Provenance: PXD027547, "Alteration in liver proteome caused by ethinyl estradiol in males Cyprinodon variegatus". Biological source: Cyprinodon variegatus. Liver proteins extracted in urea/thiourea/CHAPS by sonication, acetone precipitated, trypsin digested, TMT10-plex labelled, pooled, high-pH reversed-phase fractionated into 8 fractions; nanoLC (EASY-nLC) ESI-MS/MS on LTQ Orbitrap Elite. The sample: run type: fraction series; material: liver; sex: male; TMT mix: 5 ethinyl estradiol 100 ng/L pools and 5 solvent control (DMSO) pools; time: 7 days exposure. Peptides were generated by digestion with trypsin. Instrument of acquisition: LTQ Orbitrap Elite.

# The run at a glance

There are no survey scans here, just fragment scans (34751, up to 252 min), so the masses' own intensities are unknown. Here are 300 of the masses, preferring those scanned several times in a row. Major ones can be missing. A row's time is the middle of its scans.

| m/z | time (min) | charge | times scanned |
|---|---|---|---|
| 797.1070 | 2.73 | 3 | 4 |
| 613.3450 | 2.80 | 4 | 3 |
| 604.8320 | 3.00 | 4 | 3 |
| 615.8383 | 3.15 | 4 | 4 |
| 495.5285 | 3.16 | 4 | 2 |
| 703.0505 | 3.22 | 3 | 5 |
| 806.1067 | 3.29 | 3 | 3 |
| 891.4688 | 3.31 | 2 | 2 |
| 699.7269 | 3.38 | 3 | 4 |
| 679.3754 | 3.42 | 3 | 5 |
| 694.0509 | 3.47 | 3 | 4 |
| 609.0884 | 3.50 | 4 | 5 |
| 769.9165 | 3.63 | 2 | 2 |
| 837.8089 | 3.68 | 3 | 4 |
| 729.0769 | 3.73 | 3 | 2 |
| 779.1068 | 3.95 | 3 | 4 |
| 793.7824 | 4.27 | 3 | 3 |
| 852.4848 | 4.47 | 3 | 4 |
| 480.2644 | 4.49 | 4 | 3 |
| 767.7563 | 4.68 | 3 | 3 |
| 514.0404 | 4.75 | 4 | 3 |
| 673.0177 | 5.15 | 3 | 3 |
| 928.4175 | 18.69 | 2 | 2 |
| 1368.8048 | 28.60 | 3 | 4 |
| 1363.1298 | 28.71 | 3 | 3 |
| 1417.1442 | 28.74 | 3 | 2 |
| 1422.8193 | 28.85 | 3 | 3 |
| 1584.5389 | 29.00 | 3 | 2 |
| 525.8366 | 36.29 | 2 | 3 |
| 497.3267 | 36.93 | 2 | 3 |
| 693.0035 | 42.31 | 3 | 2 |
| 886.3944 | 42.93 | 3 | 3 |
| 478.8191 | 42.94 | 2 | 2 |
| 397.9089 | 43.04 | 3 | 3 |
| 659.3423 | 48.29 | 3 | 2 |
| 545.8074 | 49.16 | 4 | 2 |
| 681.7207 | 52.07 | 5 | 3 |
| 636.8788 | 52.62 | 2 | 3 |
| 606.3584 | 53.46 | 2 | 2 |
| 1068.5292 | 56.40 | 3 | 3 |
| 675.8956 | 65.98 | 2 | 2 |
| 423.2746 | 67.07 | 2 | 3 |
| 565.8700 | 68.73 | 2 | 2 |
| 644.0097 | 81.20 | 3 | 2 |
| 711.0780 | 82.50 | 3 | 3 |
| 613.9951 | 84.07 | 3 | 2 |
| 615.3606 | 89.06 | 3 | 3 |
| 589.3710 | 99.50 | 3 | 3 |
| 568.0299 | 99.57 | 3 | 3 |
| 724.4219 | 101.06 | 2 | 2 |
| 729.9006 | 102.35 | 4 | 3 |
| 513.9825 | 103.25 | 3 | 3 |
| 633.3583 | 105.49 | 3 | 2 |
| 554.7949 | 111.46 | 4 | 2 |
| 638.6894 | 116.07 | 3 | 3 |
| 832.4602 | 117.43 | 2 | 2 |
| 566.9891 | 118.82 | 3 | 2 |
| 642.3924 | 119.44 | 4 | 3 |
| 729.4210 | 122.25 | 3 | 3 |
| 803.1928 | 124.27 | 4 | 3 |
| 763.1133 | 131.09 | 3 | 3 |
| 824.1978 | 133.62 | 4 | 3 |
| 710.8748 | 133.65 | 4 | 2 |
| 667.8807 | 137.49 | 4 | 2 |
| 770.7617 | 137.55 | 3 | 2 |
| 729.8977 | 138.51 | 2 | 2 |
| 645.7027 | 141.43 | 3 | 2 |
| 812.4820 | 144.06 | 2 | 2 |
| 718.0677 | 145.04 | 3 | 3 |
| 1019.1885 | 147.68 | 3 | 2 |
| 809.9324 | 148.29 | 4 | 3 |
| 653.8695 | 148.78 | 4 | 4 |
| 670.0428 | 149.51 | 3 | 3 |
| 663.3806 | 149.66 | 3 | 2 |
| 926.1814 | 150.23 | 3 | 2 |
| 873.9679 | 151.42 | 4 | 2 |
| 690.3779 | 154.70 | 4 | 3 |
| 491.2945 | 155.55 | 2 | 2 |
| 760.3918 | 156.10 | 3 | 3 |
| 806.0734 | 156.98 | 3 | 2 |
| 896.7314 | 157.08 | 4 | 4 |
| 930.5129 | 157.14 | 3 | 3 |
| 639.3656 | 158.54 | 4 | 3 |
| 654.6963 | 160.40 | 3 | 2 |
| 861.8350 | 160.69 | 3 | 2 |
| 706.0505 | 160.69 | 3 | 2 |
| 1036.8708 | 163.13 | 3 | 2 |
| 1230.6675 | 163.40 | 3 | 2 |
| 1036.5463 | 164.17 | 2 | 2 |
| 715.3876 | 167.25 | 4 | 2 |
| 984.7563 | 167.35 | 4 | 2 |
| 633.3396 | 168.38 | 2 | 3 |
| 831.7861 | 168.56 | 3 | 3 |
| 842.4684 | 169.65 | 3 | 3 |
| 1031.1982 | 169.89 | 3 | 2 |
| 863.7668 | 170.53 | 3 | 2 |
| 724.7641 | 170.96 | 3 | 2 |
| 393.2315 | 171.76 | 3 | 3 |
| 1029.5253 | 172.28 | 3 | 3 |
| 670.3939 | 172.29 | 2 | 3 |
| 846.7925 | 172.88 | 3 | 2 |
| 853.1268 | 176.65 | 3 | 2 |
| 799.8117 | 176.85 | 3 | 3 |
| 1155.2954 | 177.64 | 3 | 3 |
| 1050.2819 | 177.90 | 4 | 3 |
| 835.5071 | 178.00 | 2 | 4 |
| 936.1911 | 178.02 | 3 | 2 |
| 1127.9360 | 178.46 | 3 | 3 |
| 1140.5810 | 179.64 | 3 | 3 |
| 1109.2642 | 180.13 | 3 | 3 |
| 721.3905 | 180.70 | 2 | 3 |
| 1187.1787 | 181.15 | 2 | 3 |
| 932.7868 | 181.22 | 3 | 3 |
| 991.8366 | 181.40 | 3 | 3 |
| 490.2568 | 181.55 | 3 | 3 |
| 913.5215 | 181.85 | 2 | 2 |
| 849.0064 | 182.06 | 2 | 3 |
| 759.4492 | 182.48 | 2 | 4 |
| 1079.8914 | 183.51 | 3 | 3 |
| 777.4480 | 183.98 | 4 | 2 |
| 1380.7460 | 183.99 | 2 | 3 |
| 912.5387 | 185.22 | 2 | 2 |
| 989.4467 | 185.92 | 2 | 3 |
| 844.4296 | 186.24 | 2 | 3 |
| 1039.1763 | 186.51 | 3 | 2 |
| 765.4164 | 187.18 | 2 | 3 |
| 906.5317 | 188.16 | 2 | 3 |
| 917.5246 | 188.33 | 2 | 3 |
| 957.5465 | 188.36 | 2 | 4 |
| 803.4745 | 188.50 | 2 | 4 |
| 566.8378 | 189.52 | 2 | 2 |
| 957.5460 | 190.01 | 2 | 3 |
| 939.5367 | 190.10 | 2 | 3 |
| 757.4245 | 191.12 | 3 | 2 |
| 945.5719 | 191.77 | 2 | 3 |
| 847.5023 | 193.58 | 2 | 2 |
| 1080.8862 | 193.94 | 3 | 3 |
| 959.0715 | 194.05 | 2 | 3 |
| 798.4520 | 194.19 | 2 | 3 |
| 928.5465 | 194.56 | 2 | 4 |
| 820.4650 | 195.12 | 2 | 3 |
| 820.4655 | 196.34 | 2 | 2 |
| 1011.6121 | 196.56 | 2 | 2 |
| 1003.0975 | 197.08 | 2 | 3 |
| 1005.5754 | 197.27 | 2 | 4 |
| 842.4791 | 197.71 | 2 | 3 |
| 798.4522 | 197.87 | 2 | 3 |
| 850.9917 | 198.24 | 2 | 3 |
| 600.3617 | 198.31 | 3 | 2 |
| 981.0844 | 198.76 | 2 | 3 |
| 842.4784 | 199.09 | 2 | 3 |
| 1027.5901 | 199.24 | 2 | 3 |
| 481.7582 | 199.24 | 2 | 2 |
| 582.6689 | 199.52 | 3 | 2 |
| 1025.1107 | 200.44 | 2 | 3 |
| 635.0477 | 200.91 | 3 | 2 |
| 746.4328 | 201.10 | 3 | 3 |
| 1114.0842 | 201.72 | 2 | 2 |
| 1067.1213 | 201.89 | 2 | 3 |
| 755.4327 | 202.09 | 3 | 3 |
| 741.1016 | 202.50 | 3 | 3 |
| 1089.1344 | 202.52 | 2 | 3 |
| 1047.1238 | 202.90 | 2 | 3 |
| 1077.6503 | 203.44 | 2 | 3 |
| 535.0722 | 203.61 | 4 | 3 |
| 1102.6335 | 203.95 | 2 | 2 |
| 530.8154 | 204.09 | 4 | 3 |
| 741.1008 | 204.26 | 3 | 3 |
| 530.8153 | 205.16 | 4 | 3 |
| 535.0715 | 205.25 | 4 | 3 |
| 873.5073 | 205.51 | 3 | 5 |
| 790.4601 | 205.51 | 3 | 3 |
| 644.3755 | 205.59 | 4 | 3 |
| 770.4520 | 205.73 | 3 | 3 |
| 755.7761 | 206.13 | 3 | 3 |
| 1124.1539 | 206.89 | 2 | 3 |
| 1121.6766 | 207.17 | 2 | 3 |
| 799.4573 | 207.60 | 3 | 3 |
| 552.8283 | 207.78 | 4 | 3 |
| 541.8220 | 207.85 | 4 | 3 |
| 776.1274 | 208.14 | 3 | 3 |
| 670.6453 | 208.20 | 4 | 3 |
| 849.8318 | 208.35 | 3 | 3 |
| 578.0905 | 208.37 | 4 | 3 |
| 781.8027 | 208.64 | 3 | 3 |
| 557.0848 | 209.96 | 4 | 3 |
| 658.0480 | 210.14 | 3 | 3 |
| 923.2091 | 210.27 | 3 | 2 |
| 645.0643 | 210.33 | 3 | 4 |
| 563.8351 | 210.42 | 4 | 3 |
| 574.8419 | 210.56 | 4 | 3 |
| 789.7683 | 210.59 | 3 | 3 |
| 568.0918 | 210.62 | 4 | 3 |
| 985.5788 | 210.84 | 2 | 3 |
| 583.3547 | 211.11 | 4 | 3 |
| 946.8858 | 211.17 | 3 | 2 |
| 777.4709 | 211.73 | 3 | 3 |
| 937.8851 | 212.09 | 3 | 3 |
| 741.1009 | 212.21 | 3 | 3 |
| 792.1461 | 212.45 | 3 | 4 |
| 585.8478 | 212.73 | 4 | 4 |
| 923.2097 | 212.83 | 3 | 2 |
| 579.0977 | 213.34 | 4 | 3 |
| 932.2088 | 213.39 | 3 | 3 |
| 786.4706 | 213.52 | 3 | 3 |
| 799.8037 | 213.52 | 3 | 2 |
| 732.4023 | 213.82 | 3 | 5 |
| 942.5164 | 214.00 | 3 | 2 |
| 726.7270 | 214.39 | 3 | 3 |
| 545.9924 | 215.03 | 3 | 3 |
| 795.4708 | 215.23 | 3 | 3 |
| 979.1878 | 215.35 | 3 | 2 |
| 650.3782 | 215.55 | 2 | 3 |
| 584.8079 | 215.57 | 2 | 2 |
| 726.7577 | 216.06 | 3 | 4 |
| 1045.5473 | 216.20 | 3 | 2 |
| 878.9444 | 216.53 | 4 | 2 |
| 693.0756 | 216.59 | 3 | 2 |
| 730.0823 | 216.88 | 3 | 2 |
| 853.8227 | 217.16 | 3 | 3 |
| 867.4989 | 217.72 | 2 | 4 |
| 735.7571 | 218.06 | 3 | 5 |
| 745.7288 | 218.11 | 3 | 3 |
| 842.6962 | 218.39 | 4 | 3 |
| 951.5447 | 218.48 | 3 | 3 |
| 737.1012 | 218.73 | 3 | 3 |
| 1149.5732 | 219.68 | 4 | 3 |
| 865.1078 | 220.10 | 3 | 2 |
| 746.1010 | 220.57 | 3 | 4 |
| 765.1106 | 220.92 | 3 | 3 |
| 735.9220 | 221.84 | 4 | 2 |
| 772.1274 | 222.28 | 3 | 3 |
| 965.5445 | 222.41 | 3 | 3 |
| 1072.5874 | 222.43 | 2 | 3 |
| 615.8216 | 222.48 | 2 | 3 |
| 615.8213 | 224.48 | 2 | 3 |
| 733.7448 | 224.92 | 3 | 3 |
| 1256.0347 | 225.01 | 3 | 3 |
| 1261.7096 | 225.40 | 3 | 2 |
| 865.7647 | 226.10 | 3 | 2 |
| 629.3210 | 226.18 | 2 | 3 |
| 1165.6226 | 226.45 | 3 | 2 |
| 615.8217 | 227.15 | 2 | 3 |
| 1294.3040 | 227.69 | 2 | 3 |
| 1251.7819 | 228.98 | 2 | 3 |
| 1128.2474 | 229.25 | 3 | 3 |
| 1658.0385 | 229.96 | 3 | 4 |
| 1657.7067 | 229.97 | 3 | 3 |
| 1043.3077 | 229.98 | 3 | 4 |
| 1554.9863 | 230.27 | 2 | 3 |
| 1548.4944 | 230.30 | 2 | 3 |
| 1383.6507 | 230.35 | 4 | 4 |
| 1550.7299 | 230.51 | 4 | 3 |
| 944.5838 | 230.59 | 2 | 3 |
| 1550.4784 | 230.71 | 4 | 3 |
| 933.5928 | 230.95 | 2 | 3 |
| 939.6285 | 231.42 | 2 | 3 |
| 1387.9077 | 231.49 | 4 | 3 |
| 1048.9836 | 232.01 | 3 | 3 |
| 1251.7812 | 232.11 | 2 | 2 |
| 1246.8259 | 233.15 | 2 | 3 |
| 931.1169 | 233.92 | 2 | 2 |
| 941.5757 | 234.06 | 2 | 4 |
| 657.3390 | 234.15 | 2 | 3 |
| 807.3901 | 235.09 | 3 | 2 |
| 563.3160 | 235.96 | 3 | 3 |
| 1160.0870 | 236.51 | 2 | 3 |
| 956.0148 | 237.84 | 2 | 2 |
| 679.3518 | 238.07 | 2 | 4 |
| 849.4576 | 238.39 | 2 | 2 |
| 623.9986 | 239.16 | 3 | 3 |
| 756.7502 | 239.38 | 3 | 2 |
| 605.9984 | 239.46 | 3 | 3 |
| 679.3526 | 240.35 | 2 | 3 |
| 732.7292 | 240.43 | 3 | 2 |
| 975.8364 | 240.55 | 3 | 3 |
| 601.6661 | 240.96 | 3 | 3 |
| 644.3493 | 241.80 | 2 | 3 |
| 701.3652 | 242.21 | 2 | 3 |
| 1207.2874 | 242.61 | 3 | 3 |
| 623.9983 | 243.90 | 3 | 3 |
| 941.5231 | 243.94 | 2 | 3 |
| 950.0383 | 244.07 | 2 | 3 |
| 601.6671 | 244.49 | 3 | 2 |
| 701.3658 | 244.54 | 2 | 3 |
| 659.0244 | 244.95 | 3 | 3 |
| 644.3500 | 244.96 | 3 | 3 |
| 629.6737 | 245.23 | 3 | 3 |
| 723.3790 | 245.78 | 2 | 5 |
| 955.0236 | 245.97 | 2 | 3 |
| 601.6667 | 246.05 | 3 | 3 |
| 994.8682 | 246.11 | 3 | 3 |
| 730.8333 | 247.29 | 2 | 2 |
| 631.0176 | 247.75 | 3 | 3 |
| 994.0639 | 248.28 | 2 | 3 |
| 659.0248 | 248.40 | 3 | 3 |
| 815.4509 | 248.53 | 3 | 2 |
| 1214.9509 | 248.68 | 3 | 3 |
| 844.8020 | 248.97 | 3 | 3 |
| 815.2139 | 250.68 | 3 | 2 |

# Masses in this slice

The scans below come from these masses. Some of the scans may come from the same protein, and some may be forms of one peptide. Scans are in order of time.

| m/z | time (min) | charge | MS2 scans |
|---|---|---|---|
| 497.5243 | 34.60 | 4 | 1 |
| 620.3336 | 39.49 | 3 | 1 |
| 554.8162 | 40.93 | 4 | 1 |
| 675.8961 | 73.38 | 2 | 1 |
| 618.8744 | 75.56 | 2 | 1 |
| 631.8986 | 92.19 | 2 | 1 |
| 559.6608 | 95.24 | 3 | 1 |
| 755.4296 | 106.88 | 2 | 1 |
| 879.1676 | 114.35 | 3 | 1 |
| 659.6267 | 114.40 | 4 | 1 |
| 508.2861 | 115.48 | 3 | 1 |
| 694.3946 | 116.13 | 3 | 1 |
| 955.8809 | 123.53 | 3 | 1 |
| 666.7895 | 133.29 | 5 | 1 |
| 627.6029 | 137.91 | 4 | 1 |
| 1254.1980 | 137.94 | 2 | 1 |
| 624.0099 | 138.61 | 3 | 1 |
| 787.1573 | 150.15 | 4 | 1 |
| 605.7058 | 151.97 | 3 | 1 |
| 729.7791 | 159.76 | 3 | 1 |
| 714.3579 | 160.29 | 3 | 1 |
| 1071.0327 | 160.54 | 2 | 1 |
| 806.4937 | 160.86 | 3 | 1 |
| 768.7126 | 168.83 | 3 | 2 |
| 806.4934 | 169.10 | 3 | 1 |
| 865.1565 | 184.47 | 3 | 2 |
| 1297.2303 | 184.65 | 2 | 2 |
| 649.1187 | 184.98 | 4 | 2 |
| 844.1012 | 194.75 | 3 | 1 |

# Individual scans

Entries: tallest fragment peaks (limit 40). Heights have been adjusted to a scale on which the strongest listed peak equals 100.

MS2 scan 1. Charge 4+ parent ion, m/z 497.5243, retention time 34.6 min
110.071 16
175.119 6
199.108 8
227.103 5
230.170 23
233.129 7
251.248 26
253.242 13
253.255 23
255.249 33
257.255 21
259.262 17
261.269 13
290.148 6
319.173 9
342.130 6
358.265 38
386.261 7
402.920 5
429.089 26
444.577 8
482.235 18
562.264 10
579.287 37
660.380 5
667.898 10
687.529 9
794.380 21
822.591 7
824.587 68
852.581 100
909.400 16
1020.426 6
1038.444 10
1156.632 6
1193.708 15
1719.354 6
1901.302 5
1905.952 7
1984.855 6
Putative peptide: K(+229.16)K(+229.16)HPEDGSAPYGSR (0.60) or (+229.16)-KK(+229.16)HPEDGSAPYGSR (0.35)
The fragments leave the site open.
Source protein: Fructose-1,6-bisphosphatase 1 (A0A3Q2C6C7)
Matched peaks for the leading candidate: imm H 110.071, y1 175.119, int PE-CO 199.108, int PE 227.103, intact tag 230.170, y5 2+ 290.148, y3 319.173, int PED 342.130, b2 2+ 358.265, y4 482.235, y5-NH3 562.264, y5 579.287, b8-H2O 2+ 660.380, a2 687.529, y8 794.380, a3 824.587, b3 852.581, y9 909.400, y10 1038.444, b6 1193.708

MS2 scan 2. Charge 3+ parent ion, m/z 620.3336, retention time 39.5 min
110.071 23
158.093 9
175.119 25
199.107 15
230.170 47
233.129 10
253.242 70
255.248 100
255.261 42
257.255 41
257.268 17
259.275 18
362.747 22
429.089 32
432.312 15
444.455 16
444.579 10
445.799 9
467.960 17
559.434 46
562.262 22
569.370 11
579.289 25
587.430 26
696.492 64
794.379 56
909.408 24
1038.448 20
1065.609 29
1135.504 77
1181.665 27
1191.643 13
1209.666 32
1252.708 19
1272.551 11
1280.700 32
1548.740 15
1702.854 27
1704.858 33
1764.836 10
Putative peptide: (+229.16)-K(+229.16)HPEDGSAPYGSR (0.99)
Source protein: Fructose-1,6-bisphosphatase 1 (A0A3Q2C6C7)
Matched peaks: imm H 110.071, y1-NH3 158.093, y1 175.119, intact tag 230.170, b2 2+ 362.747, a1 559.434, y5-NH3 562.262, y5 579.289, b1 587.430, a2 696.492, y8 794.379, y9 909.408, y10 1038.448, b5 1065.609, y11 1135.504, a7 1181.665, b7-H2O 1191.643, b7 1209.666, a8 1252.708, y12 1272.551, b8 1280.700

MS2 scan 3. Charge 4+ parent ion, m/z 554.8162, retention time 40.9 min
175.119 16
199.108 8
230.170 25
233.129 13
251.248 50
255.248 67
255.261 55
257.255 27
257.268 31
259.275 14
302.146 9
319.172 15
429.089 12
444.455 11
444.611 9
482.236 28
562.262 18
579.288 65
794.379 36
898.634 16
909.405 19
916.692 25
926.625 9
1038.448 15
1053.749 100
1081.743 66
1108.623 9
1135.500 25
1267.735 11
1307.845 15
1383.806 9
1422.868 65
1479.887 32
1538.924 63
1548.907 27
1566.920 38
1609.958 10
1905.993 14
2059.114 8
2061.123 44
Relative to scan 2, the neutral mass is about 357.26 Da heavier. Recurring here: scan 2's y1, y5, y8, y9, y10 and y11. Moved by the same mass: scan 2's b5 to 1422.868 (b6 here), b7 to 1566.920 (b8 here).
Putative peptide: (+229.16)-K(+229.16)K(+229.16)HPEDGSAPYGSR (0.99)
Source protein: Fructose-1,6-bisphosphatase 1 (A0A3Q2C6C7)
Matched peaks: y1 175.119, intact tag 230.170, y3-NH3 302.146, y3 319.172, y4 482.236, y5-NH3 562.262, y5 579.288, y8 794.379, y9 909.405, a2 916.692, y10 1038.448, a3 1053.749, b3 1081.743, parent 2+ 1108.623, y11 1135.500, b5 1307.845, b6 1422.868, b7 1479.887, a8 1538.924, b8-H2O 1548.907, b8 1566.920

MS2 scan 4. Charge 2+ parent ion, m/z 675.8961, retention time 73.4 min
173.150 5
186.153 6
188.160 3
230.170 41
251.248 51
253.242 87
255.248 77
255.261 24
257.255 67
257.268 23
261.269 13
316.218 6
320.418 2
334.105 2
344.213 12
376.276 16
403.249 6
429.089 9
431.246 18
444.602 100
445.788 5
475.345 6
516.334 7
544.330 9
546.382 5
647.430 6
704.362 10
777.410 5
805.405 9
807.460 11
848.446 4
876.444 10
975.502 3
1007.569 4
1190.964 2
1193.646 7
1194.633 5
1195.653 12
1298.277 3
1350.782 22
Putative peptide: (+229.16)-NSIC(+57.02)TAVK(+229.16) (0.80) or (+229.16)-NSLC(+57.02)TAVK(+229.16) (0.15)
Leucine and isoleucine cannot be told apart here.
Source protein: Fructose-1,6-bisphosphatase 1 (A0A3Q2C6C7)
Matched peaks for the leading candidate: intact tag 230.170, a1 316.218, b1 344.213, y1 376.276, a2 403.249, b2 431.246, y2 475.345, a3 516.334, b3 544.330, y3 546.382, y4 647.430, b4 704.362, a5 777.410, b5 805.405, y5 807.460, a6 848.446, b6 876.444, y7 1007.569, parent 1350.782

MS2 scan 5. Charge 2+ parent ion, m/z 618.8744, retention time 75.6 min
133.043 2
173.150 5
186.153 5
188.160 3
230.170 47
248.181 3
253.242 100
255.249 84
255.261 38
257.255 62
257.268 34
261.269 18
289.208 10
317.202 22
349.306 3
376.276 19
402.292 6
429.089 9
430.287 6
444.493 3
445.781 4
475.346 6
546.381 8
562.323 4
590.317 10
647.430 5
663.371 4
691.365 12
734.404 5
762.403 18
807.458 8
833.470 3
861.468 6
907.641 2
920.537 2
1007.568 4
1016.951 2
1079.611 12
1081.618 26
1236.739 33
Putative peptide: (+229.16)-SIC(+57.02)TAVK(+229.16) (0.80) or (+229.16)-SLC(+57.02)TAVK(+229.16) (0.15)
Leucine and isoleucine cannot be told apart here.
Source protein: Fructose-1,6-bisphosphatase 1 (A0A3Q2C6C7)
Matched peaks for the leading candidate: imm C(cam) 133.043, intact tag 230.170, a1 289.208, b1 317.202, y1 376.276, a2 402.292, b2 430.287, y2 475.346, y3 546.381, a3 562.323, b3 590.317, y4 647.430, a4 663.371, b4 691.365, a5 734.404, b5 762.403, y5 807.458, a6 833.470, b6 861.468, y6 920.537, parent 1236.739

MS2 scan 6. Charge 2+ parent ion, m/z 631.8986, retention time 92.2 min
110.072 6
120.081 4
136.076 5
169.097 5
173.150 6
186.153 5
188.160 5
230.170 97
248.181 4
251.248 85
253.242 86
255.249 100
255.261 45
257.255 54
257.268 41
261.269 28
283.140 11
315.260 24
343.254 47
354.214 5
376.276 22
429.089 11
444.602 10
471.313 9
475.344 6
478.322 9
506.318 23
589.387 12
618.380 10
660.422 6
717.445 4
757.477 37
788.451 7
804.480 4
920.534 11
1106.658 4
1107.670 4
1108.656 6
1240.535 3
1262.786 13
Putative peptide: (+229.16)-LYPANVK(+229.16) (0.99)
Source protein: Fructose-1,6-bisphosphatase 1 (A0A3Q2C6C7)
Matched peaks: imm Y 136.076, intact tag 230.170, int PAN 283.140, a1 315.260, b1 343.254, y1 376.276, y2 475.344, a2 478.322, b2 506.318, y3 589.387, y4 660.422, y5 757.477, b5 788.451, y6 920.534, parent 1262.786

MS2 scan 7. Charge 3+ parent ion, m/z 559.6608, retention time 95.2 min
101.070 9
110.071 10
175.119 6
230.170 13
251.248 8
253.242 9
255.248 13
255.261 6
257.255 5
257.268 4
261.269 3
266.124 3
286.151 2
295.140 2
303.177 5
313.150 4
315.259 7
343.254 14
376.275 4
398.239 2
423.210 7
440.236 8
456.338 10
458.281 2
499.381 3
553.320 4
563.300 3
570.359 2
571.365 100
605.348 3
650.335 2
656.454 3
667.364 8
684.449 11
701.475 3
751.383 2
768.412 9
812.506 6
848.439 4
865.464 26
Putative peptide: (+229.16)-ILDIQPTNIHQR (0.99)
Source protein: Fructose-1,6-bisphosphatase 1 (A0A3Q2C6C7)
Matched peaks: imm Q 101.070, imm H 110.071, y1 175.119, intact tag 230.170, int HQ 266.124, y2-NH3 286.151, int PTN-H2O 295.140, y2 303.177, int PTN 313.150, a1 315.259, b1 343.254, y3-NH3 423.210, y3 440.236, b2 456.338, y4 553.320, b3 571.365, y5-NH3 650.335, a4 656.454, y5 667.364, b4 684.449, y6-NH3 751.383, y6 768.412, b5 812.506, y7-NH3 848.439, y7 865.464

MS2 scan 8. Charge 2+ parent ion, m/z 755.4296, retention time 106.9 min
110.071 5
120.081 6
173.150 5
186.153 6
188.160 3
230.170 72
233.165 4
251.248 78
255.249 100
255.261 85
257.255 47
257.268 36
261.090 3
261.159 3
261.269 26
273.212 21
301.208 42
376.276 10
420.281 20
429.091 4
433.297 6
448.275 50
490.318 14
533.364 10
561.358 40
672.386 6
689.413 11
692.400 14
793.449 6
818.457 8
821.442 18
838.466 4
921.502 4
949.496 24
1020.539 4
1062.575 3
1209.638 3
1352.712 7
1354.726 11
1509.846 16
Putative peptide: (+229.16)-AFIMEQAGGK(+229.16) (0.99)
Source protein: Fructose-1,6-bisphosphatase 1 (A0A3Q2C6C7)
Matched peaks: imm F 120.081, intact tag 230.170, a1 273.212, b1 301.208, y1 376.276, a2 420.281, y2 433.297, b2 448.275, y3 490.318, a3 533.364, b3 561.358, y5-NH3 672.386, y5 689.413, b4 692.400, a5 793.449, y6 818.457, b5 821.442, a6 921.502, b6 949.496, b7 1020.539, y8 1062.575, y9 1209.638, parent 1509.846

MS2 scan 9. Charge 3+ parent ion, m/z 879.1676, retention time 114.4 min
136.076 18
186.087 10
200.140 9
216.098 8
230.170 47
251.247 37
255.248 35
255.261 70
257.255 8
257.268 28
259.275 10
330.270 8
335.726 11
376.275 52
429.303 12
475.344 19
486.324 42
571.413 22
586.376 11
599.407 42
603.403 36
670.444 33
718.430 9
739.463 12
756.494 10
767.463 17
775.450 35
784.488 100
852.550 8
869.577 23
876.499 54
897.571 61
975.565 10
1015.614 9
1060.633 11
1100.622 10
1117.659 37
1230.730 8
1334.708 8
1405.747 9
Putative peptide: K(+229.16)AGIANLYGIAGSTNVTGDQVK(+229.16) (0.90) or (+229.16)-KAGIANLYGIAGSTNVTGDQVK(+229.16) (0.10)
The fragments leave the site open.
Source protein: Fructose-1,6-bisphosphatase 1 (A0A3Q2C6C7)
Matched peaks for the leading candidate: imm Y 136.076, int AN 186.087, int TN 216.098, intact tag 230.170, a1 330.270, b5 2+ 335.726, y1 376.275, b2 429.303, y2 475.344, b3 486.324, a4 571.413, y3-NH3 586.376, b4 599.407, y3 603.403, b5 670.444, y4 718.430, a6 756.494, b6-NH3 767.463, y5 775.450, b6 784.488, a7 869.577, y6 876.499, b7 897.571, y7 975.565, b8 1060.633, b9-NH3 1100.622, b9 1117.659, b10 1230.730, y11 1334.708, y12 1405.747

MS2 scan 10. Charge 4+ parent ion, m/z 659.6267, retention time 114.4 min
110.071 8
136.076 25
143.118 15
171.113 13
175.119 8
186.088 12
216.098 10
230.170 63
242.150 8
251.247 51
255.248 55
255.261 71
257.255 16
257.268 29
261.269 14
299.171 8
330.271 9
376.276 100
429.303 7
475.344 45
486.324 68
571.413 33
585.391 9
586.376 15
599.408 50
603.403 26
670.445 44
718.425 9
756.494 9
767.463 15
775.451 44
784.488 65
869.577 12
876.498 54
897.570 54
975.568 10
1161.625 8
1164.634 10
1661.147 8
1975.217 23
Same neutral mass as scan 9, at another charge and at about the same time. The peaks in common include that scan's b7, y1, y2, y3, y4, y5, y6 and y7.
Putative peptide: K(+229.16)AGIANLYGIAGSTNVTGDQVK(+229.16) (0.95)
Source protein: Fructose-1,6-bisphosphatase 1 (A0A3Q2C6C7)
Matched peaks: imm Y 136.076, int GI-CO 143.118, int GI 171.113, int AN 186.088, int TN 216.098, intact tag 230.170, int AGI 242.150, int IAN 299.171, a1 330.271, y1 376.276, b2 429.303, y2 475.344, b3 486.324, a4 571.413, y3-H2O 585.391, y3-NH3 586.376, b4 599.408, y3 603.403, b5 670.445, y4 718.425, a6 756.494, b6-NH3 767.463, y5 775.451, b6 784.488, a7 869.577, y6 876.498, b7 897.570, y7 975.568

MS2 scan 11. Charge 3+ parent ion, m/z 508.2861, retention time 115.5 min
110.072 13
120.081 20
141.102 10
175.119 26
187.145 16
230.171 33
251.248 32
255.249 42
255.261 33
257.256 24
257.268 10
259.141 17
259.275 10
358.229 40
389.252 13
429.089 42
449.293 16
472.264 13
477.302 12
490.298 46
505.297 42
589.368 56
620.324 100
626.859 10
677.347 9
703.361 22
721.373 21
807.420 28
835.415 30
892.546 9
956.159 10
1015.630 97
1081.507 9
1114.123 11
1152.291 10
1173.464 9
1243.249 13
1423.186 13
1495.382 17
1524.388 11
Putative peptide: (+229.16)-GAFDTNVVTLTR (0.99)
Source protein: Fructose-1,6-bisphosphatase 1 (A0A3Q2C6C7)
Matched peaks: imm F 120.081, y1 175.119, intact tag 230.171, y2-NH3 259.141, b2 358.229, y3 389.252, a3 477.302, y4 490.298, b3 505.297, y5 589.368, b4 620.324, b5-H2O 703.361, b5 721.373, a6 807.420, b6 835.415

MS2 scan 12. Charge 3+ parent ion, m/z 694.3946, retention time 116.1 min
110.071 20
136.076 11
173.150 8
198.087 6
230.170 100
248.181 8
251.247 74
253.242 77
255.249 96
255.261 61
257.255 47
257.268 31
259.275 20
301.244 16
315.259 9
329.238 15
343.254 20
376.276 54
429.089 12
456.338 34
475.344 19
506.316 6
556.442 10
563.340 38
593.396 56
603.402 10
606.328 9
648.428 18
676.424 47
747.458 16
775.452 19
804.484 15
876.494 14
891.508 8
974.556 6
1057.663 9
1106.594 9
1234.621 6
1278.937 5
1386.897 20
Against scan 10, the neutral mass is about 554.32 Da lighter. Recurring here: that scan's y1, y2, y3, y5 and y6. Moved by the same mass: that scan's b7 to 343.254 (b1 here).
Putative peptide: (+229.16)-LYGIAGSTNVTGDQVK(+229.16) (0.99)
Source protein: Fructose-1,6-bisphosphatase 1 (A0A3Q2C6C7)
Matched peaks: imm Y 136.076, intact tag 230.170, a1 315.259, b1 343.254, y1 376.276, y2 475.344, b2 506.316, b3 563.340, y3 603.402, a4 648.428, b4 676.424, b5 747.458, y5 775.452, b6 804.484, y6 876.494, b7 891.508, b8-H2O 974.556, b9 1106.594

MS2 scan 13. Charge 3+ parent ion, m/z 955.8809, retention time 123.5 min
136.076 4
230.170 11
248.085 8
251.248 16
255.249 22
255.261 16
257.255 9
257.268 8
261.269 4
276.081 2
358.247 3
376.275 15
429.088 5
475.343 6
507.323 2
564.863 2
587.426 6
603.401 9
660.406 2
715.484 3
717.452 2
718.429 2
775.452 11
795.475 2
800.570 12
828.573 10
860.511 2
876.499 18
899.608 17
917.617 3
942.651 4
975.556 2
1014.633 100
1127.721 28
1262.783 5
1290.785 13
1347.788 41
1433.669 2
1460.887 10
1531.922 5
Relative to scan 9, the neutral mass is about 230.14 Da heavier. Shared peaks include that scan's y1, y2, y3, y4, y5, y6 and y7. Moved by the same mass: that scan's b6 to 1014.633, b7 to 1127.721, b8 to 1290.785, b9 to 1347.788, b10 to 1460.887.
Putative peptide: (+229.16)-K(+229.16)AGIAN(+0.98)LYGIAGSTNVTGDQVK(+229.16) (0.99)
Source protein: Fructose-1,6-bisphosphatase 1 (A0A3Q2C6C7)
Matched peaks: imm Y 136.076, intact tag 230.170, b3 2+ 358.247, y1 376.275, y2 475.343, b1 587.426, y3 603.401, b3 715.484, y4 718.429, y5 775.452, a4 800.570, b4 828.573, y6 876.499, b5 899.608, y7 975.556, b6 1014.633, b7 1127.721, a8 1262.783, b8 1290.785, b9 1347.788, b10 1460.887, b11 1531.922

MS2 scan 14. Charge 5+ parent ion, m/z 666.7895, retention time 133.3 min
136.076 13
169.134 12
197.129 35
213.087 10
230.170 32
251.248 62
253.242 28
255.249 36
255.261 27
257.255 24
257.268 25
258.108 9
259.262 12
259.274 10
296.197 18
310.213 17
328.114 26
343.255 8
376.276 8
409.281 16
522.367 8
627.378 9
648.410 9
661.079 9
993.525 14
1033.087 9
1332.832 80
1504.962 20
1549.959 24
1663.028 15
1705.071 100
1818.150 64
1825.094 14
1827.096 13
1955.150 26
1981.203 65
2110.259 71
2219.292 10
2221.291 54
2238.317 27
Putative peptide: VPVILGSPDDVQEYISIYK(+229.16)K(+229.16)HNK(+229.16) (0.99)
Source protein: Fructose-1,6-bisphosphatase 1 (A0A3Q2C6C7)
Matched peaks: imm Y 136.076, a2 169.134, b2 197.129, int PD 213.087, intact tag 230.170, int QE 258.108, b3 296.197, int PVI 310.213, int PDD 328.114, y1 376.276, b4 409.281, b5 522.367, y3 627.378, b7-H2O 648.410, y10 3+ 661.079, b10 993.525, y6 1504.962, y8 1705.071, y9 1818.150, y10 1981.203, y11 2110.259, y12-NH3 2221.291, y12 2238.317

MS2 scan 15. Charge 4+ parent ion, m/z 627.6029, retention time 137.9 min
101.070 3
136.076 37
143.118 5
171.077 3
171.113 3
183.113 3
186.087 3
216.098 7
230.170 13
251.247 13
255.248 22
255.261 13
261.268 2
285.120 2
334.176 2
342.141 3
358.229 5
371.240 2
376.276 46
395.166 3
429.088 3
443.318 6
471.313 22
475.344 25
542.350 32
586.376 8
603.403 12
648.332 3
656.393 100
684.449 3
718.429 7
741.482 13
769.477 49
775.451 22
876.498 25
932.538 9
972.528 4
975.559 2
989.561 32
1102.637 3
Relative to scan 10, this peptide measures about 128.10 Da lighter. The peaks in common include scan 10's y1, y2, y3, y4, y5, y6 and y7. Moved by the same mass: scan 10's b3 to 358.229 (b2 here), b4 to 471.313 (b3 here), b5 to 542.350 (b4 here), b6 to 656.393 (b5 here), b7 to 769.477 (b6 here).
Putative peptide: (+229.16)-AGIANLYGIAGSTNVTGDQVK(+229.16) (0.99)
Source protein: Fructose-1,6-bisphosphatase 1 (A0A3Q2C6C7)
Matched peaks: imm Q 101.070, imm Y 136.076, int GI-CO 143.118, int GI 171.113, int AN 186.087, int TN 216.098, intact tag 230.170, int LYG 334.176, b2 358.229, y1 376.276, a3 443.318, b3 471.313, y2 475.344, b4 542.350, y3-NH3 586.376, y3 603.403, b5 656.393, y4 718.429, a6 741.482, b6 769.477, y5 775.451, y6 876.498, b7 932.538, b8-NH3 972.528, y7 975.559, b8 989.561, b9 1102.637

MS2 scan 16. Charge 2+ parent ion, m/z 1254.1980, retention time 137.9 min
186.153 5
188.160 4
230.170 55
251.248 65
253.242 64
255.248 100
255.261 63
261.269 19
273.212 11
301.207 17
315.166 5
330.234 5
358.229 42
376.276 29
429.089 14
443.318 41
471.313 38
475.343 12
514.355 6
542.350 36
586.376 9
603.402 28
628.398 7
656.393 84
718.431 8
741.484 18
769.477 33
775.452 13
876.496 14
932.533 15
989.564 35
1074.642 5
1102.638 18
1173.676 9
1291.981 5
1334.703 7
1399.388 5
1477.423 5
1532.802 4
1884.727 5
Same neutral mass as scan 15, at another charge and at about the same time. Recurring here: scan 15's b8, b9, y1, y2, y3, y4, y5 and y6.
Putative peptide: (+229.16)-AGIANLYGIAGSTNVTGDQVK(+229.16) (0.99)
Source protein: Fructose-1,6-bisphosphatase 1 (A0A3Q2C6C7)
Matched peaks: intact tag 230.170, a1 273.212, b1 301.207, int TNV 315.166, a2 330.234, b2 358.229, y1 376.276, a3 443.318, b3 471.313, y2 475.343, a4 514.355, b4 542.350, y3-NH3 586.376, y3 603.402, a5 628.398, b5 656.393, y4 718.431, a6 741.484, b6 769.477, y5 775.452, y6 876.496, b7 932.533, b8 989.564, b9 1102.638, b10 1173.676, y11 1334.703

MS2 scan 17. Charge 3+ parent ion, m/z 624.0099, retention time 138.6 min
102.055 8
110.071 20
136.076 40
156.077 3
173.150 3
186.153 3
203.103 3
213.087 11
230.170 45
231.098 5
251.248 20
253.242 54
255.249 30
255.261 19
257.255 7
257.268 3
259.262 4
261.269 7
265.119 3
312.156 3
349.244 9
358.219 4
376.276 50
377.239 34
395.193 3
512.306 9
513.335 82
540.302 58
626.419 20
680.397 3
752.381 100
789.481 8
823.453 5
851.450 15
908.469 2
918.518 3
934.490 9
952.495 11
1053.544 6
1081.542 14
Putative peptide: (+229.16)-FYPDVTEYLHK(+229.16) (0.99)
Source protein: Fructose-1,6-bisphosphatase 1 (A0A3Q2C6C7)
Matched peaks: imm E 102.055, imm H 110.071, imm Y 136.076, int TE-CO 203.103, int PD 213.087, intact tag 230.170, int TE 231.098, int PDV 312.156, a1 349.244, y1 376.276, b1 377.239, a2 512.306, y2 513.335, b2 540.302, y3 626.419, b4 752.381, y4 789.481, a5 823.453, b5 851.450, y5 918.518, b6-H2O 934.490, b6 952.495, a7 1053.544, b7 1081.542

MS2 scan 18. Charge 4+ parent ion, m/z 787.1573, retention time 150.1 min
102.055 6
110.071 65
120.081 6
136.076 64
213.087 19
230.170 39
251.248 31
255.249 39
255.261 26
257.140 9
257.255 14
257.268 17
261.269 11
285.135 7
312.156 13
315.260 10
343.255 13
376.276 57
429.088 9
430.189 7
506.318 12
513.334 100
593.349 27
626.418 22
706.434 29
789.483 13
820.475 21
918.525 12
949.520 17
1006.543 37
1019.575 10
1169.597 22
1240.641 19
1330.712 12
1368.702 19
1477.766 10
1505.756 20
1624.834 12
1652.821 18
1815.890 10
Compared with scan 17, the neutral mass is about 1275.59 Da heavier. Shared peaks include scan 17's y1, y2, y3, y4 and y5. Shifted by that mass: that scan's b1 to 1652.821 (b12 here), b2 to 1815.890 (b13 here).
Putative peptide: (+229.16)-IYSLNEGYAQHFYPDVTEYLHK(+229.16) (0.99)
Source protein: Fructose-1,6-bisphosphatase 1 (A0A3Q2C6C7)
Matched peaks: imm E 102.055, imm H 110.071, imm F 120.081, imm Y 136.076, int PD 213.087, intact tag 230.170, int HF-CO 257.140, int HF 285.135, int PDV 312.156, a1 315.260, b1 343.255, y1 376.276, b2 506.318, y2 513.334, b3 593.349, y3 626.418, b4 706.434, y4 789.483, b5 820.475, y5 918.525, b6 949.520, b7 1006.543, y6 1019.575, b8 1169.597, b9 1240.641, y9 1330.712, b10 1368.702, a11 1477.766, b11 1505.756, a12 1624.834, b12 1652.821, b13 1815.890

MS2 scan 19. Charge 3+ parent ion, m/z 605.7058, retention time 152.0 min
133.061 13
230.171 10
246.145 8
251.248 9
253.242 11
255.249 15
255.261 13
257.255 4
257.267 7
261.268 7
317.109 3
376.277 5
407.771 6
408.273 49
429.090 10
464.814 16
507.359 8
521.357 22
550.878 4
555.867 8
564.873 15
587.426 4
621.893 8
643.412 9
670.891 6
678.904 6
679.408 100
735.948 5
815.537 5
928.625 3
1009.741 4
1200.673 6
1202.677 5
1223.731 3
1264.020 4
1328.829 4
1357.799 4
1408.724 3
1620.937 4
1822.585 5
Putative peptide: (+229.16)-K(+229.16)LDILSNDLVIN (0.99)
Source protein: Fructose-1,6-bisphosphatase 1 (A0A3Q2C6C7)
Matched peaks: y1 133.061, intact tag 230.171, y2 246.145, int SND 317.109, b3 2+ 408.273, b4 2+ 464.814, b5 2+ 521.357, b6-H2O 2+ 555.867, b6 2+ 564.873, b1 587.426, b7 2+ 621.893, b8-NH3 2+ 670.891, b8 2+ 679.408, b9 2+ 735.948, b3 815.537, b4 928.625, b8 1357.799

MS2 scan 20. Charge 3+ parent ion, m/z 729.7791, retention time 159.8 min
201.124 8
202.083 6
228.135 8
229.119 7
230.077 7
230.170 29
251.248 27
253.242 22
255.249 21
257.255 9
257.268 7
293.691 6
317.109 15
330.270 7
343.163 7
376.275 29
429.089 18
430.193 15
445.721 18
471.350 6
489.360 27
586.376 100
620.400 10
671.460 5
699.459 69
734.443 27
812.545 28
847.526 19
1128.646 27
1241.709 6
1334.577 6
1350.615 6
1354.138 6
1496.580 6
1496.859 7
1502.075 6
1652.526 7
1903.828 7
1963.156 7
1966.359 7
Putative peptide: K(+229.16)LDILSNDLVINMIK(+229.16) (0.80) or K(+229.16)LDILSNDLVINMLK(+229.16) (0.15)
Leucine and isoleucine cannot be told apart here.
Source protein: Fructose-1,6-bisphosphatase 1 (A0A3Q2C6C7)
Matched peaks for the leading candidate: int LS 201.124, int SN 202.083, int IN 228.135, int LD 229.119, int ND 230.077, intact tag 230.170, b3 2+ 293.691, int SND 317.109, a1 330.270, int NDL 343.163, y1 376.275, int LSND 430.193, b2 471.350, y2 489.360, b3 586.376, y3 620.400, a4 671.460, b4 699.459, y4 734.443, b5 812.545, y5 847.526, b8 1128.646

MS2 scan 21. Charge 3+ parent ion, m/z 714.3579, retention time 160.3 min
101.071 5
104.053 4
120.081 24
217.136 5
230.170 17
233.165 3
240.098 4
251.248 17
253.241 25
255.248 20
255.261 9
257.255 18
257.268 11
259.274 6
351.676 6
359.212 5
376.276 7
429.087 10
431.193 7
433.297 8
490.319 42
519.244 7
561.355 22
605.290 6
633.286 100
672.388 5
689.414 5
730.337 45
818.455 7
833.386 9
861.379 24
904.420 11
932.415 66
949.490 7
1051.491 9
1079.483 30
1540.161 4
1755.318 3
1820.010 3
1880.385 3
Compared with scan 8, this peptide measures about 631.21 Da heavier. The peaks in common include scan 8's y1, y2, y3, y5 and y6. Moved by the same mass: scan 8's b1 to 932.415 (b6 here), b2 to 1079.483 (b7 here).
Putative peptide: (+229.16)-EC(+57.02)NPMAFIMEQAGGK(+229.16) (0.99)
Source protein: Fructose-1,6-bisphosphatase 1 (A0A3Q2C6C7)
Matched peaks: imm Q 101.071, imm M 104.053, imm F 120.081, intact tag 230.170, b1 359.212, y1 376.276, y2 433.297, y3 490.319, b2 519.244, y4 561.355, a3 605.290, b3 633.286, y5-NH3 672.388, y5 689.414, b4 730.337, y6 818.455, a5 833.386, b5 861.379, a6 904.420, b6 932.415, y7 949.490, a7 1051.491, b7 1079.483

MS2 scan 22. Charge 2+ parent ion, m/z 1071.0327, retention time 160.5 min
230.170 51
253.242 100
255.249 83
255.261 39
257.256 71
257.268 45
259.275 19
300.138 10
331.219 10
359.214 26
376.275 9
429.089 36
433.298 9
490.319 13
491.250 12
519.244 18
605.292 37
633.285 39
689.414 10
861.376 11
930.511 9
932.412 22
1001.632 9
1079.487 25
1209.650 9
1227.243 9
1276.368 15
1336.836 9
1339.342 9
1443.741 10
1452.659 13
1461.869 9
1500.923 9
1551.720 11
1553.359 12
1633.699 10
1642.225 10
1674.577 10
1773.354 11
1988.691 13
The same neutral mass as scan 21, in a different charge state and at about the same time. Recurring here: scan 21's b3, b5, b6, b7, y1, y2, y3 and y5.
Putative peptide: (+229.16)-EC(+57.02)NPMAFIMEQAGGK(+229.16) (0.99)
Source protein: Fructose-1,6-bisphosphatase 1 (A0A3Q2C6C7)
Matched peaks: intact tag 230.170, int PMA 300.138, a1 331.219, b1 359.214, y1 376.275, y2 433.298, y3 490.319, a2 491.250, b2 519.244, a3 605.292, b3 633.285, y5 689.414, b5 861.376, b6 932.412, b7 1079.487, y9 1209.650, b10 1452.659

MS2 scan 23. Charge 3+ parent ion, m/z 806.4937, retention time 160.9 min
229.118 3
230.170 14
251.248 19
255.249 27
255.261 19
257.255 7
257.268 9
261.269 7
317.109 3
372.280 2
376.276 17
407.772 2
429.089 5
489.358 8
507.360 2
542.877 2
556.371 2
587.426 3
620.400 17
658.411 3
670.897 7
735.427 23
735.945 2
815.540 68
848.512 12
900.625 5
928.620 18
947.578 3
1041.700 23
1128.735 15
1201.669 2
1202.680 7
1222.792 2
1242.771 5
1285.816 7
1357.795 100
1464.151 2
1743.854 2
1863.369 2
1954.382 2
Against scan 19, the neutral mass is about 602.36 Da heavier. Recurring here: that scan's b1, b3, b4, b8 and b9 2+. Moved by the same mass: that scan's y1 to 735.427 (y4 here), y2 to 848.512 (y5 here).
Putative peptide: (+229.16)-K(+229.16)LDILSNDLVIN(+0.98)MIK(+229.16) (0.80) or (+229.16)-K(+229.16)LDILSNDLVIN(+0.98)MLK(+229.16) (0.15)
Leucine and isoleucine cannot be told apart here.
Source protein: Fructose-1,6-bisphosphatase 1 (A0A3Q2C6C7)
Matched peaks for the leading candidate: int LD 229.118, intact tag 230.170, int SND 317.109, y1 376.276, y2 489.358, b1 587.426, y3 620.400, b8-NH3 2+ 670.897, y4 735.427, b9 2+ 735.945, b3 815.540, y5 848.512, a4 900.625, b4 928.620, y6 947.578, b5 1041.700, b6 1128.735, b7 1242.771, b8 1357.795

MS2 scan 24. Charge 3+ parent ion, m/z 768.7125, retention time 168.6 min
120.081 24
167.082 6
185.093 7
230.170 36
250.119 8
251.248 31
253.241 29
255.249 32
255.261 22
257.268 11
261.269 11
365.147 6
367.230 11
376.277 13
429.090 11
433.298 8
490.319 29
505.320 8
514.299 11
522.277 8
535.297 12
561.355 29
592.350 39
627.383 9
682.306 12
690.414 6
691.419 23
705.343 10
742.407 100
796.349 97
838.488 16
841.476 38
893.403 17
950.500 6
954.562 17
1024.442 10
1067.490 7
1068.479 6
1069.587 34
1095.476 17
Relative to scan 21, this peptide measures about 163.06 Da heavier. Recurring here: that scan's y1, y2, y3 and y4. Moved by the same mass: that scan's b1 to 522.277 (b2 here), b2 to 682.306 (b3 here), b3 to 796.349 (b4 here), b4 to 893.403 (b5 here), b5 to 1024.442 (b6 here).
Putative peptide: (+229.16)-YEC(+57.02)NPMAFIMEQAGGK(+229.16) (0.99)
Source protein: Fructose-1,6-bisphosphatase 1 (A0A3Q2C6C7)
Matched peaks: imm F 120.081, intact tag 230.170, y1 376.277, y2 433.298, y3 490.319, b2 522.277, y4 561.355, b3 682.306, b4 796.349, b5 893.403, b6 1024.442, a7 1067.490, b7 1095.476

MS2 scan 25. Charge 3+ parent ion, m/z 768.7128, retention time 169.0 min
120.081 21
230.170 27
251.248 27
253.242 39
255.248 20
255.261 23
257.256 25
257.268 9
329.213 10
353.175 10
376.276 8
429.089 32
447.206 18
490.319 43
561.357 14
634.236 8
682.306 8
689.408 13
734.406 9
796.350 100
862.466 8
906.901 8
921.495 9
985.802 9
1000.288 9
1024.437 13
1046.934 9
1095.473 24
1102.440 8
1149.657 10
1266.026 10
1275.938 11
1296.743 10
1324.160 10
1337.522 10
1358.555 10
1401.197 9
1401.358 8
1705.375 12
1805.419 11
Same precursor as scan 24 and at about the same time. Recurring here: scan 24's b3, b4, b6, b7, y1, y3 and y4.
Putative peptide: (+229.16)-YEC(+57.02)NPMAFIMEQAGGK(+229.16) (0.99)
Source protein: Fructose-1,6-bisphosphatase 1 (A0A3Q2C6C7)
Matched peaks: imm F 120.081, intact tag 230.170, y1 376.276, int PMAF 447.206, y3 490.319, y4 561.357, b3 682.306, y5 689.408, b4 796.350, b6 1024.437, b7 1095.473

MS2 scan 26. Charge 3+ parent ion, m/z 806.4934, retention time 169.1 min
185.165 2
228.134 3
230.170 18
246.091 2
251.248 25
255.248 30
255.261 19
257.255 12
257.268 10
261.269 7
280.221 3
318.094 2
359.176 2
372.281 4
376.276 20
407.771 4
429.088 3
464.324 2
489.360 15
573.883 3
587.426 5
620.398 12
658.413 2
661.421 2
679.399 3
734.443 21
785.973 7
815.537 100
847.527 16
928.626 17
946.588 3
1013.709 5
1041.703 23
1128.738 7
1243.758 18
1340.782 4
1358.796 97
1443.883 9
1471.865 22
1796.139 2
Relative to scan 19, the neutral mass is about 602.36 Da heavier. The peaks in common include that scan's b1, b3 and b4.
Putative peptide: (+229.16)-K(+229.16)LDILSN(+0.98)DLVINMIK(+229.16) (0.80) or (+229.16)-K(+229.16)LDILSN(+0.98)DLVINMLK(+229.16) (0.15)
Leucine and isoleucine cannot be told apart here.
Source protein: Fructose-1,6-bisphosphatase 1 (A0A3Q2C6C7)
Matched peaks for the leading candidate: int IN 228.134, intact tag 230.170, int NM 246.091, int SN(+0.98)D 318.094, int INM 359.176, y1 376.276, y2 489.360, b1 587.426, y3 620.398, y4 734.443, b10 2+ 785.973, b3 815.537, y5 847.527, b4 928.626, y6 946.588, a5 1013.709, b5 1041.703, b6 1128.738, b7 1243.758, b8-H2O 1340.782, b8 1358.796, a9 1443.883, b9 1471.865

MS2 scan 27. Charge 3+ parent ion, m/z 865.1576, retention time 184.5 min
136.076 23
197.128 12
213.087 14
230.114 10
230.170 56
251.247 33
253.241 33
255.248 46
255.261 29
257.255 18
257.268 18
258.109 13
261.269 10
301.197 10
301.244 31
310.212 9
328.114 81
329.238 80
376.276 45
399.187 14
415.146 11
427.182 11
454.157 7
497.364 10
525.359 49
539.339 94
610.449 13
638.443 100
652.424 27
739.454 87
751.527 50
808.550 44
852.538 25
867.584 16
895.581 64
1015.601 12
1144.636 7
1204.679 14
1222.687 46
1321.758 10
Putative peptide: (+229.16)-VPVILGSPDDVQEYISIYK(+229.16) (0.99)
Source protein: Fructose-1,6-bisphosphatase 1 (A0A3Q2C6C7)
Matched peaks: imm Y 136.076, int PV 197.128, int PD 213.087, int QE-CO 230.114, intact tag 230.170, int QE 258.109, a1 301.244, int PVI 310.212, int PDD 328.114, b1 329.238, y1 376.276, int SPDD 415.146, int PDDV 427.182, a3 497.364, b3 525.359, y2 539.339, a4 610.449, b4 638.443, y3 652.424, y4 739.454, b5 751.527, b6 808.550, y5 852.538, a7 867.584, b7 895.581, y6 1015.601, y7 1144.636, b10-H2O 1204.679, b10 1222.687, b11 1321.758

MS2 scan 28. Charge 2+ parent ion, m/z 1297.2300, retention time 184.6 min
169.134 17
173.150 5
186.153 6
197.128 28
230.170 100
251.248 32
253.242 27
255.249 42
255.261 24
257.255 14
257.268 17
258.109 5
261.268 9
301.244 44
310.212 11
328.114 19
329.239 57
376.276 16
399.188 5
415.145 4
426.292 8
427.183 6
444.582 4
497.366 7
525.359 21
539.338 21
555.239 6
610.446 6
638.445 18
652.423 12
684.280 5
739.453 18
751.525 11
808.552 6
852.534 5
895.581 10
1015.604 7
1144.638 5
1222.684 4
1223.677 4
The same neutral mass as scan 27, in a different charge state and at about the same time. The peaks in common include scan 27's b10, y1, y2, y3, y4, y5, y6 and y7.
Putative peptide: (+229.16)-VPVILGSPDDVQEYISIYK(+229.16) (0.99)
Source protein: Fructose-1,6-bisphosphatase 1 (A0A3Q2C6C7)
Matched peaks: int PV-CO 169.134, int PV 197.128, intact tag 230.170, int QE 258.109, a1 301.244, int PVI 310.212, int PDD 328.114, b1 329.239, y1 376.276, int SPDD 415.145, b2 426.292, int PDDV 427.183, a3 497.366, b3 525.359, y2 539.338, int PDDVQ 555.239, a4 610.446, b4 638.445, y3 652.423, int PDDVQE 684.280, y4 739.453, b5 751.525, b6 808.552, y5 852.534, b7 895.581, y6 1015.604, y7 1144.638, b10 1222.684, b10 isotope 1223.677

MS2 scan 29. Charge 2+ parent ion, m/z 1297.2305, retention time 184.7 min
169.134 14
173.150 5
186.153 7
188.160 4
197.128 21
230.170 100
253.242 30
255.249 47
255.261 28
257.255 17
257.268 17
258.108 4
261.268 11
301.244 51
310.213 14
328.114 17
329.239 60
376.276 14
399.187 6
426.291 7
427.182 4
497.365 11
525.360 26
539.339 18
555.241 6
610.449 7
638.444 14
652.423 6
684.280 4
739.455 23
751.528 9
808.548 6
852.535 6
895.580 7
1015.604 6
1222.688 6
Same precursor as scan 28 and at about the same time. The peaks in common include that scan's b7, b10, y1, y2, y3, y4, y5 and y6.
Putative peptide: (+229.16)-VPVILGSPDDVQEYISIYK(+229.16) (0.99)
Source protein: Fructose-1,6-bisphosphatase 1 (A0A3Q2C6C7)
Matched peaks: int PV-CO 169.134, int PV 197.128, intact tag 230.170, int QE 258.108, a1 301.244, int PVI 310.213, int PDD 328.114, b1 329.239, y1 376.276, b2 426.291, int PDDV 427.182, a3 497.365, b3 525.360, y2 539.339, int PDDVQ 555.241, a4 610.449, b4 638.444, y3 652.423, int PDDVQE 684.280, y4 739.455, b5 751.528, b6 808.548, y5 852.535, b7 895.580, y6 1015.604, b10 1222.688

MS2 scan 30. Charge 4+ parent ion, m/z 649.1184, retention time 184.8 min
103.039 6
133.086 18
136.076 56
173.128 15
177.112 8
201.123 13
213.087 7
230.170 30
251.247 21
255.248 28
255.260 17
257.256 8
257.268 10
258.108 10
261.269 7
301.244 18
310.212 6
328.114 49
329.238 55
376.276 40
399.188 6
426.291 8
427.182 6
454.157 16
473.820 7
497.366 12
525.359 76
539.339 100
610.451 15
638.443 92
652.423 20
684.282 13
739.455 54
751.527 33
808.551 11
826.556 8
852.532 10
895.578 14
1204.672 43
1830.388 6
The same neutral mass as scan 28, in a different charge state and at about the same time. Shared peaks include scan 28's b5, b6, b7, y1, y2, y3, y4 and y5.
Putative peptide: (+229.16)-VPVILGSPDDVQEYISIYK(+229.16) (0.99)
Source protein: Fructose-1,6-bisphosphatase 1 (A0A3Q2C6C7)
Matched peaks: imm Y 136.076, int IS-CO 173.128, int IS 201.123, int PD 213.087, intact tag 230.170, int QE 258.108, a1 301.244, int PVI 310.212, int PDD 328.114, b1 329.238, y1 376.276, b2 426.291, int PDDV 427.182, a3 497.366, b3 525.359, y2 539.339, a4 610.451, b4 638.443, y3 652.423, int PDDVQE 684.282, y4 739.455, b5 751.527, b6 808.551, y5 852.532, b7 895.578, b10-H2O 1204.672

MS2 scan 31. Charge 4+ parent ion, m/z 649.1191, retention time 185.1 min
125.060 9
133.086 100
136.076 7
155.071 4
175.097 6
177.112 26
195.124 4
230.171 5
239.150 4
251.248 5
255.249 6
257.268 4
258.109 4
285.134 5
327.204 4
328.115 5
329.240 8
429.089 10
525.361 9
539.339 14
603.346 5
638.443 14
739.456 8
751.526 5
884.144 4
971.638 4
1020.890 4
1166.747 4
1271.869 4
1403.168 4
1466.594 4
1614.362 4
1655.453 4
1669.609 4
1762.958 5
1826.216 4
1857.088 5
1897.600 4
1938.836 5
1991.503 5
Same neutral mass as scan 29, at another charge and at about the same time. Recurring here: scan 29's b1, b3, b4, b5, y2 and y4.
Putative peptide: (+229.16)-VPVILGSPDDVQEYISIYK(+229.16) (0.90)
Source protein: Fructose-1,6-bisphosphatase 1 (A0A3Q2C6C7)
Matched peaks: imm Y 136.076, intact tag 230.171, b1 329.240, b3 525.361, y2 539.339, b4 638.443, y4 739.456, b5 751.526

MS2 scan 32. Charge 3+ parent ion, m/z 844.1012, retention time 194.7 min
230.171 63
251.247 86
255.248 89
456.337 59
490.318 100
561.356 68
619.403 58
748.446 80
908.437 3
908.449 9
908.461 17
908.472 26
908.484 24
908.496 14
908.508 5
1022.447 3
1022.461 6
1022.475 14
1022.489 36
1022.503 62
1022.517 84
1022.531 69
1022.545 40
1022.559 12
Relative to scan 25, the neutral mass is about 226.17 Da heavier. Recurring here: that scan's y3 and y4. Shifted by that mass: that scan's b3 to 908.472 (b5 here), b4 to 1022.517 (b6 here).
Putative peptide: (+229.16)-LLYEC(+57.02)NPMAFIMEQAGGK(+229.16) (0.90)
Source protein: Fructose-1,6-bisphosphatase 1 (A0A3Q2C6C7)
Matched peaks: intact tag 230.171, b2 456.337, y3 490.318, y4 561.356, b3 619.403, b4 748.446, b5 908.472, b6 1022.517

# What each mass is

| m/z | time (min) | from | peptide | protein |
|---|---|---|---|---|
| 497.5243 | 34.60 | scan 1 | K(+229.16)K(+229.16)HPEDGSAPYGSR (site uncertain) | Fructose-1,6-bisphosphatase 1 (A0A3Q2C6C7) |
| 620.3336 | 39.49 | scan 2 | (+229.16)-K(+229.16)HPEDGSAPYGSR | Fructose-1,6-bisphosphatase 1 (A0A3Q2C6C7) |
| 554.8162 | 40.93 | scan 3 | (+229.16)-K(+229.16)K(+229.16)HPEDGSAPYGSR | Fructose-1,6-bisphosphatase 1 (A0A3Q2C6C7) |
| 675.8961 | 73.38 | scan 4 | (+229.16)-NSIC(+57.02)TAVK(+229.16) (I or L uncertain) | Fructose-1,6-bisphosphatase 1 (A0A3Q2C6C7) |
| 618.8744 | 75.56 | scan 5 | (+229.16)-SIC(+57.02)TAVK(+229.16) (I or L uncertain) | Fructose-1,6-bisphosphatase 1 (A0A3Q2C6C7) |
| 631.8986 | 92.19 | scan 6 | (+229.16)-LYPANVK(+229.16) | Fructose-1,6-bisphosphatase 1 (A0A3Q2C6C7) |
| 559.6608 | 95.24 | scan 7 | (+229.16)-ILDIQPTNIHQR | Fructose-1,6-bisphosphatase 1 (A0A3Q2C6C7) |
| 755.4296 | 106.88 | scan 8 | (+229.16)-AFIMEQAGGK(+229.16) | Fructose-1,6-bisphosphatase 1 (A0A3Q2C6C7) |
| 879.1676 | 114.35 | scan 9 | K(+229.16)AGIANLYGIAGSTNVTGDQVK(+229.16) (site uncertain) | Fructose-1,6-bisphosphatase 1 (A0A3Q2C6C7) |
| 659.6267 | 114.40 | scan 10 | K(+229.16)AGIANLYGIAGSTNVTGDQVK(+229.16) | Fructose-1,6-bisphosphatase 1 (A0A3Q2C6C7) |
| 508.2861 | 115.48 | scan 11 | (+229.16)-GAFDTNVVTLTR | Fructose-1,6-bisphosphatase 1 (A0A3Q2C6C7) |
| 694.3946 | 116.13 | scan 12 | (+229.16)-LYGIAGSTNVTGDQVK(+229.16) | Fructose-1,6-bisphosphatase 1 (A0A3Q2C6C7) |
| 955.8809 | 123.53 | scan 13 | (+229.16)-K(+229.16)AGIAN(+0.98)LYGIAGSTNVTGDQVK(+229.16) | Fructose-1,6-bisphosphatase 1 (A0A3Q2C6C7) |
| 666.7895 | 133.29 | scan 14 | VPVILGSPDDVQEYISIYK(+229.16)K(+229.16)HNK(+229.16) | Fructose-1,6-bisphosphatase 1 (A0A3Q2C6C7) |
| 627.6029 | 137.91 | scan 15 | (+229.16)-AGIANLYGIAGSTNVTGDQVK(+229.16) | Fructose-1,6-bisphosphatase 1 (A0A3Q2C6C7) |
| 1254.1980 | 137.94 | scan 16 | (+229.16)-AGIANLYGIAGSTNVTGDQVK(+229.16) | Fructose-1,6-bisphosphatase 1 (A0A3Q2C6C7) |
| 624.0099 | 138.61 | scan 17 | (+229.16)-FYPDVTEYLHK(+229.16) | Fructose-1,6-bisphosphatase 1 (A0A3Q2C6C7) |
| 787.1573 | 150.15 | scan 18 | (+229.16)-IYSLNEGYAQHFYPDVTEYLHK(+229.16) | Fructose-1,6-bisphosphatase 1 (A0A3Q2C6C7) |
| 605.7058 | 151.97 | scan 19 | (+229.16)-K(+229.16)LDILSNDLVIN | Fructose-1,6-bisphosphatase 1 (A0A3Q2C6C7) |
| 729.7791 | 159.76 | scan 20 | K(+229.16)LDILSNDLVINMIK(+229.16) (I or L uncertain) | Fructose-1,6-bisphosphatase 1 (A0A3Q2C6C7) |
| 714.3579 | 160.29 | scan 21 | (+229.16)-EC(+57.02)NPMAFIMEQAGGK(+229.16) | Fructose-1,6-bisphosphatase 1 (A0A3Q2C6C7) |
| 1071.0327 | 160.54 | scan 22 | (+229.16)-EC(+57.02)NPMAFIMEQAGGK(+229.16) | Fructose-1,6-bisphosphatase 1 (A0A3Q2C6C7) |
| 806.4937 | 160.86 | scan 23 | (+229.16)-K(+229.16)LDILSNDLVIN(+0.98)MIK(+229.16) (I or L uncertain) | Fructose-1,6-bisphosphatase 1 (A0A3Q2C6C7) |
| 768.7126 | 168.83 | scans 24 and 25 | (+229.16)-YEC(+57.02)NPMAFIMEQAGGK(+229.16) | Fructose-1,6-bisphosphatase 1 (A0A3Q2C6C7) |
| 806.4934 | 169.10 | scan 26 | (+229.16)-K(+229.16)LDILSN(+0.98)DLVINMIK(+229.16) (I or L uncertain) | Fructose-1,6-bisphosphatase 1 (A0A3Q2C6C7) |
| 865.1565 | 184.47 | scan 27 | (+229.16)-VPVILGSPDDVQEYISIYK(+229.16) | Fructose-1,6-bisphosphatase 1 (A0A3Q2C6C7) |
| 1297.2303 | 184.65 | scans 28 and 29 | (+229.16)-VPVILGSPDDVQEYISIYK(+229.16) | Fructose-1,6-bisphosphatase 1 (A0A3Q2C6C7) |
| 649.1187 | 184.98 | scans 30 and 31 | (+229.16)-VPVILGSPDDVQEYISIYK(+229.16) | Fructose-1,6-bisphosphatase 1 (A0A3Q2C6C7) |
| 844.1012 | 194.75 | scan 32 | (+229.16)-LLYEC(+57.02)NPMAFIMEQAGGK(+229.16) | Fructose-1,6-bisphosphatase 1 (A0A3Q2C6C7) |

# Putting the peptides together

- Scans 1, 2, 3, 4, 5, 6, 7, 8, 9, 10, 11, 12, 13, 14, 15, 16, 17, 18, 19, 20, 21, 22, 23, 24, 25, 26, 27, 28, 29, 30, 31 and 32: 20 peptides of Fructose-1,6-bisphosphatase 1 (A0A3Q2C6C7). These scans cover residues 28-39, 59-66, 74-110, 232-267, 287-293, 301-318 and 326-360 of its 360 residues.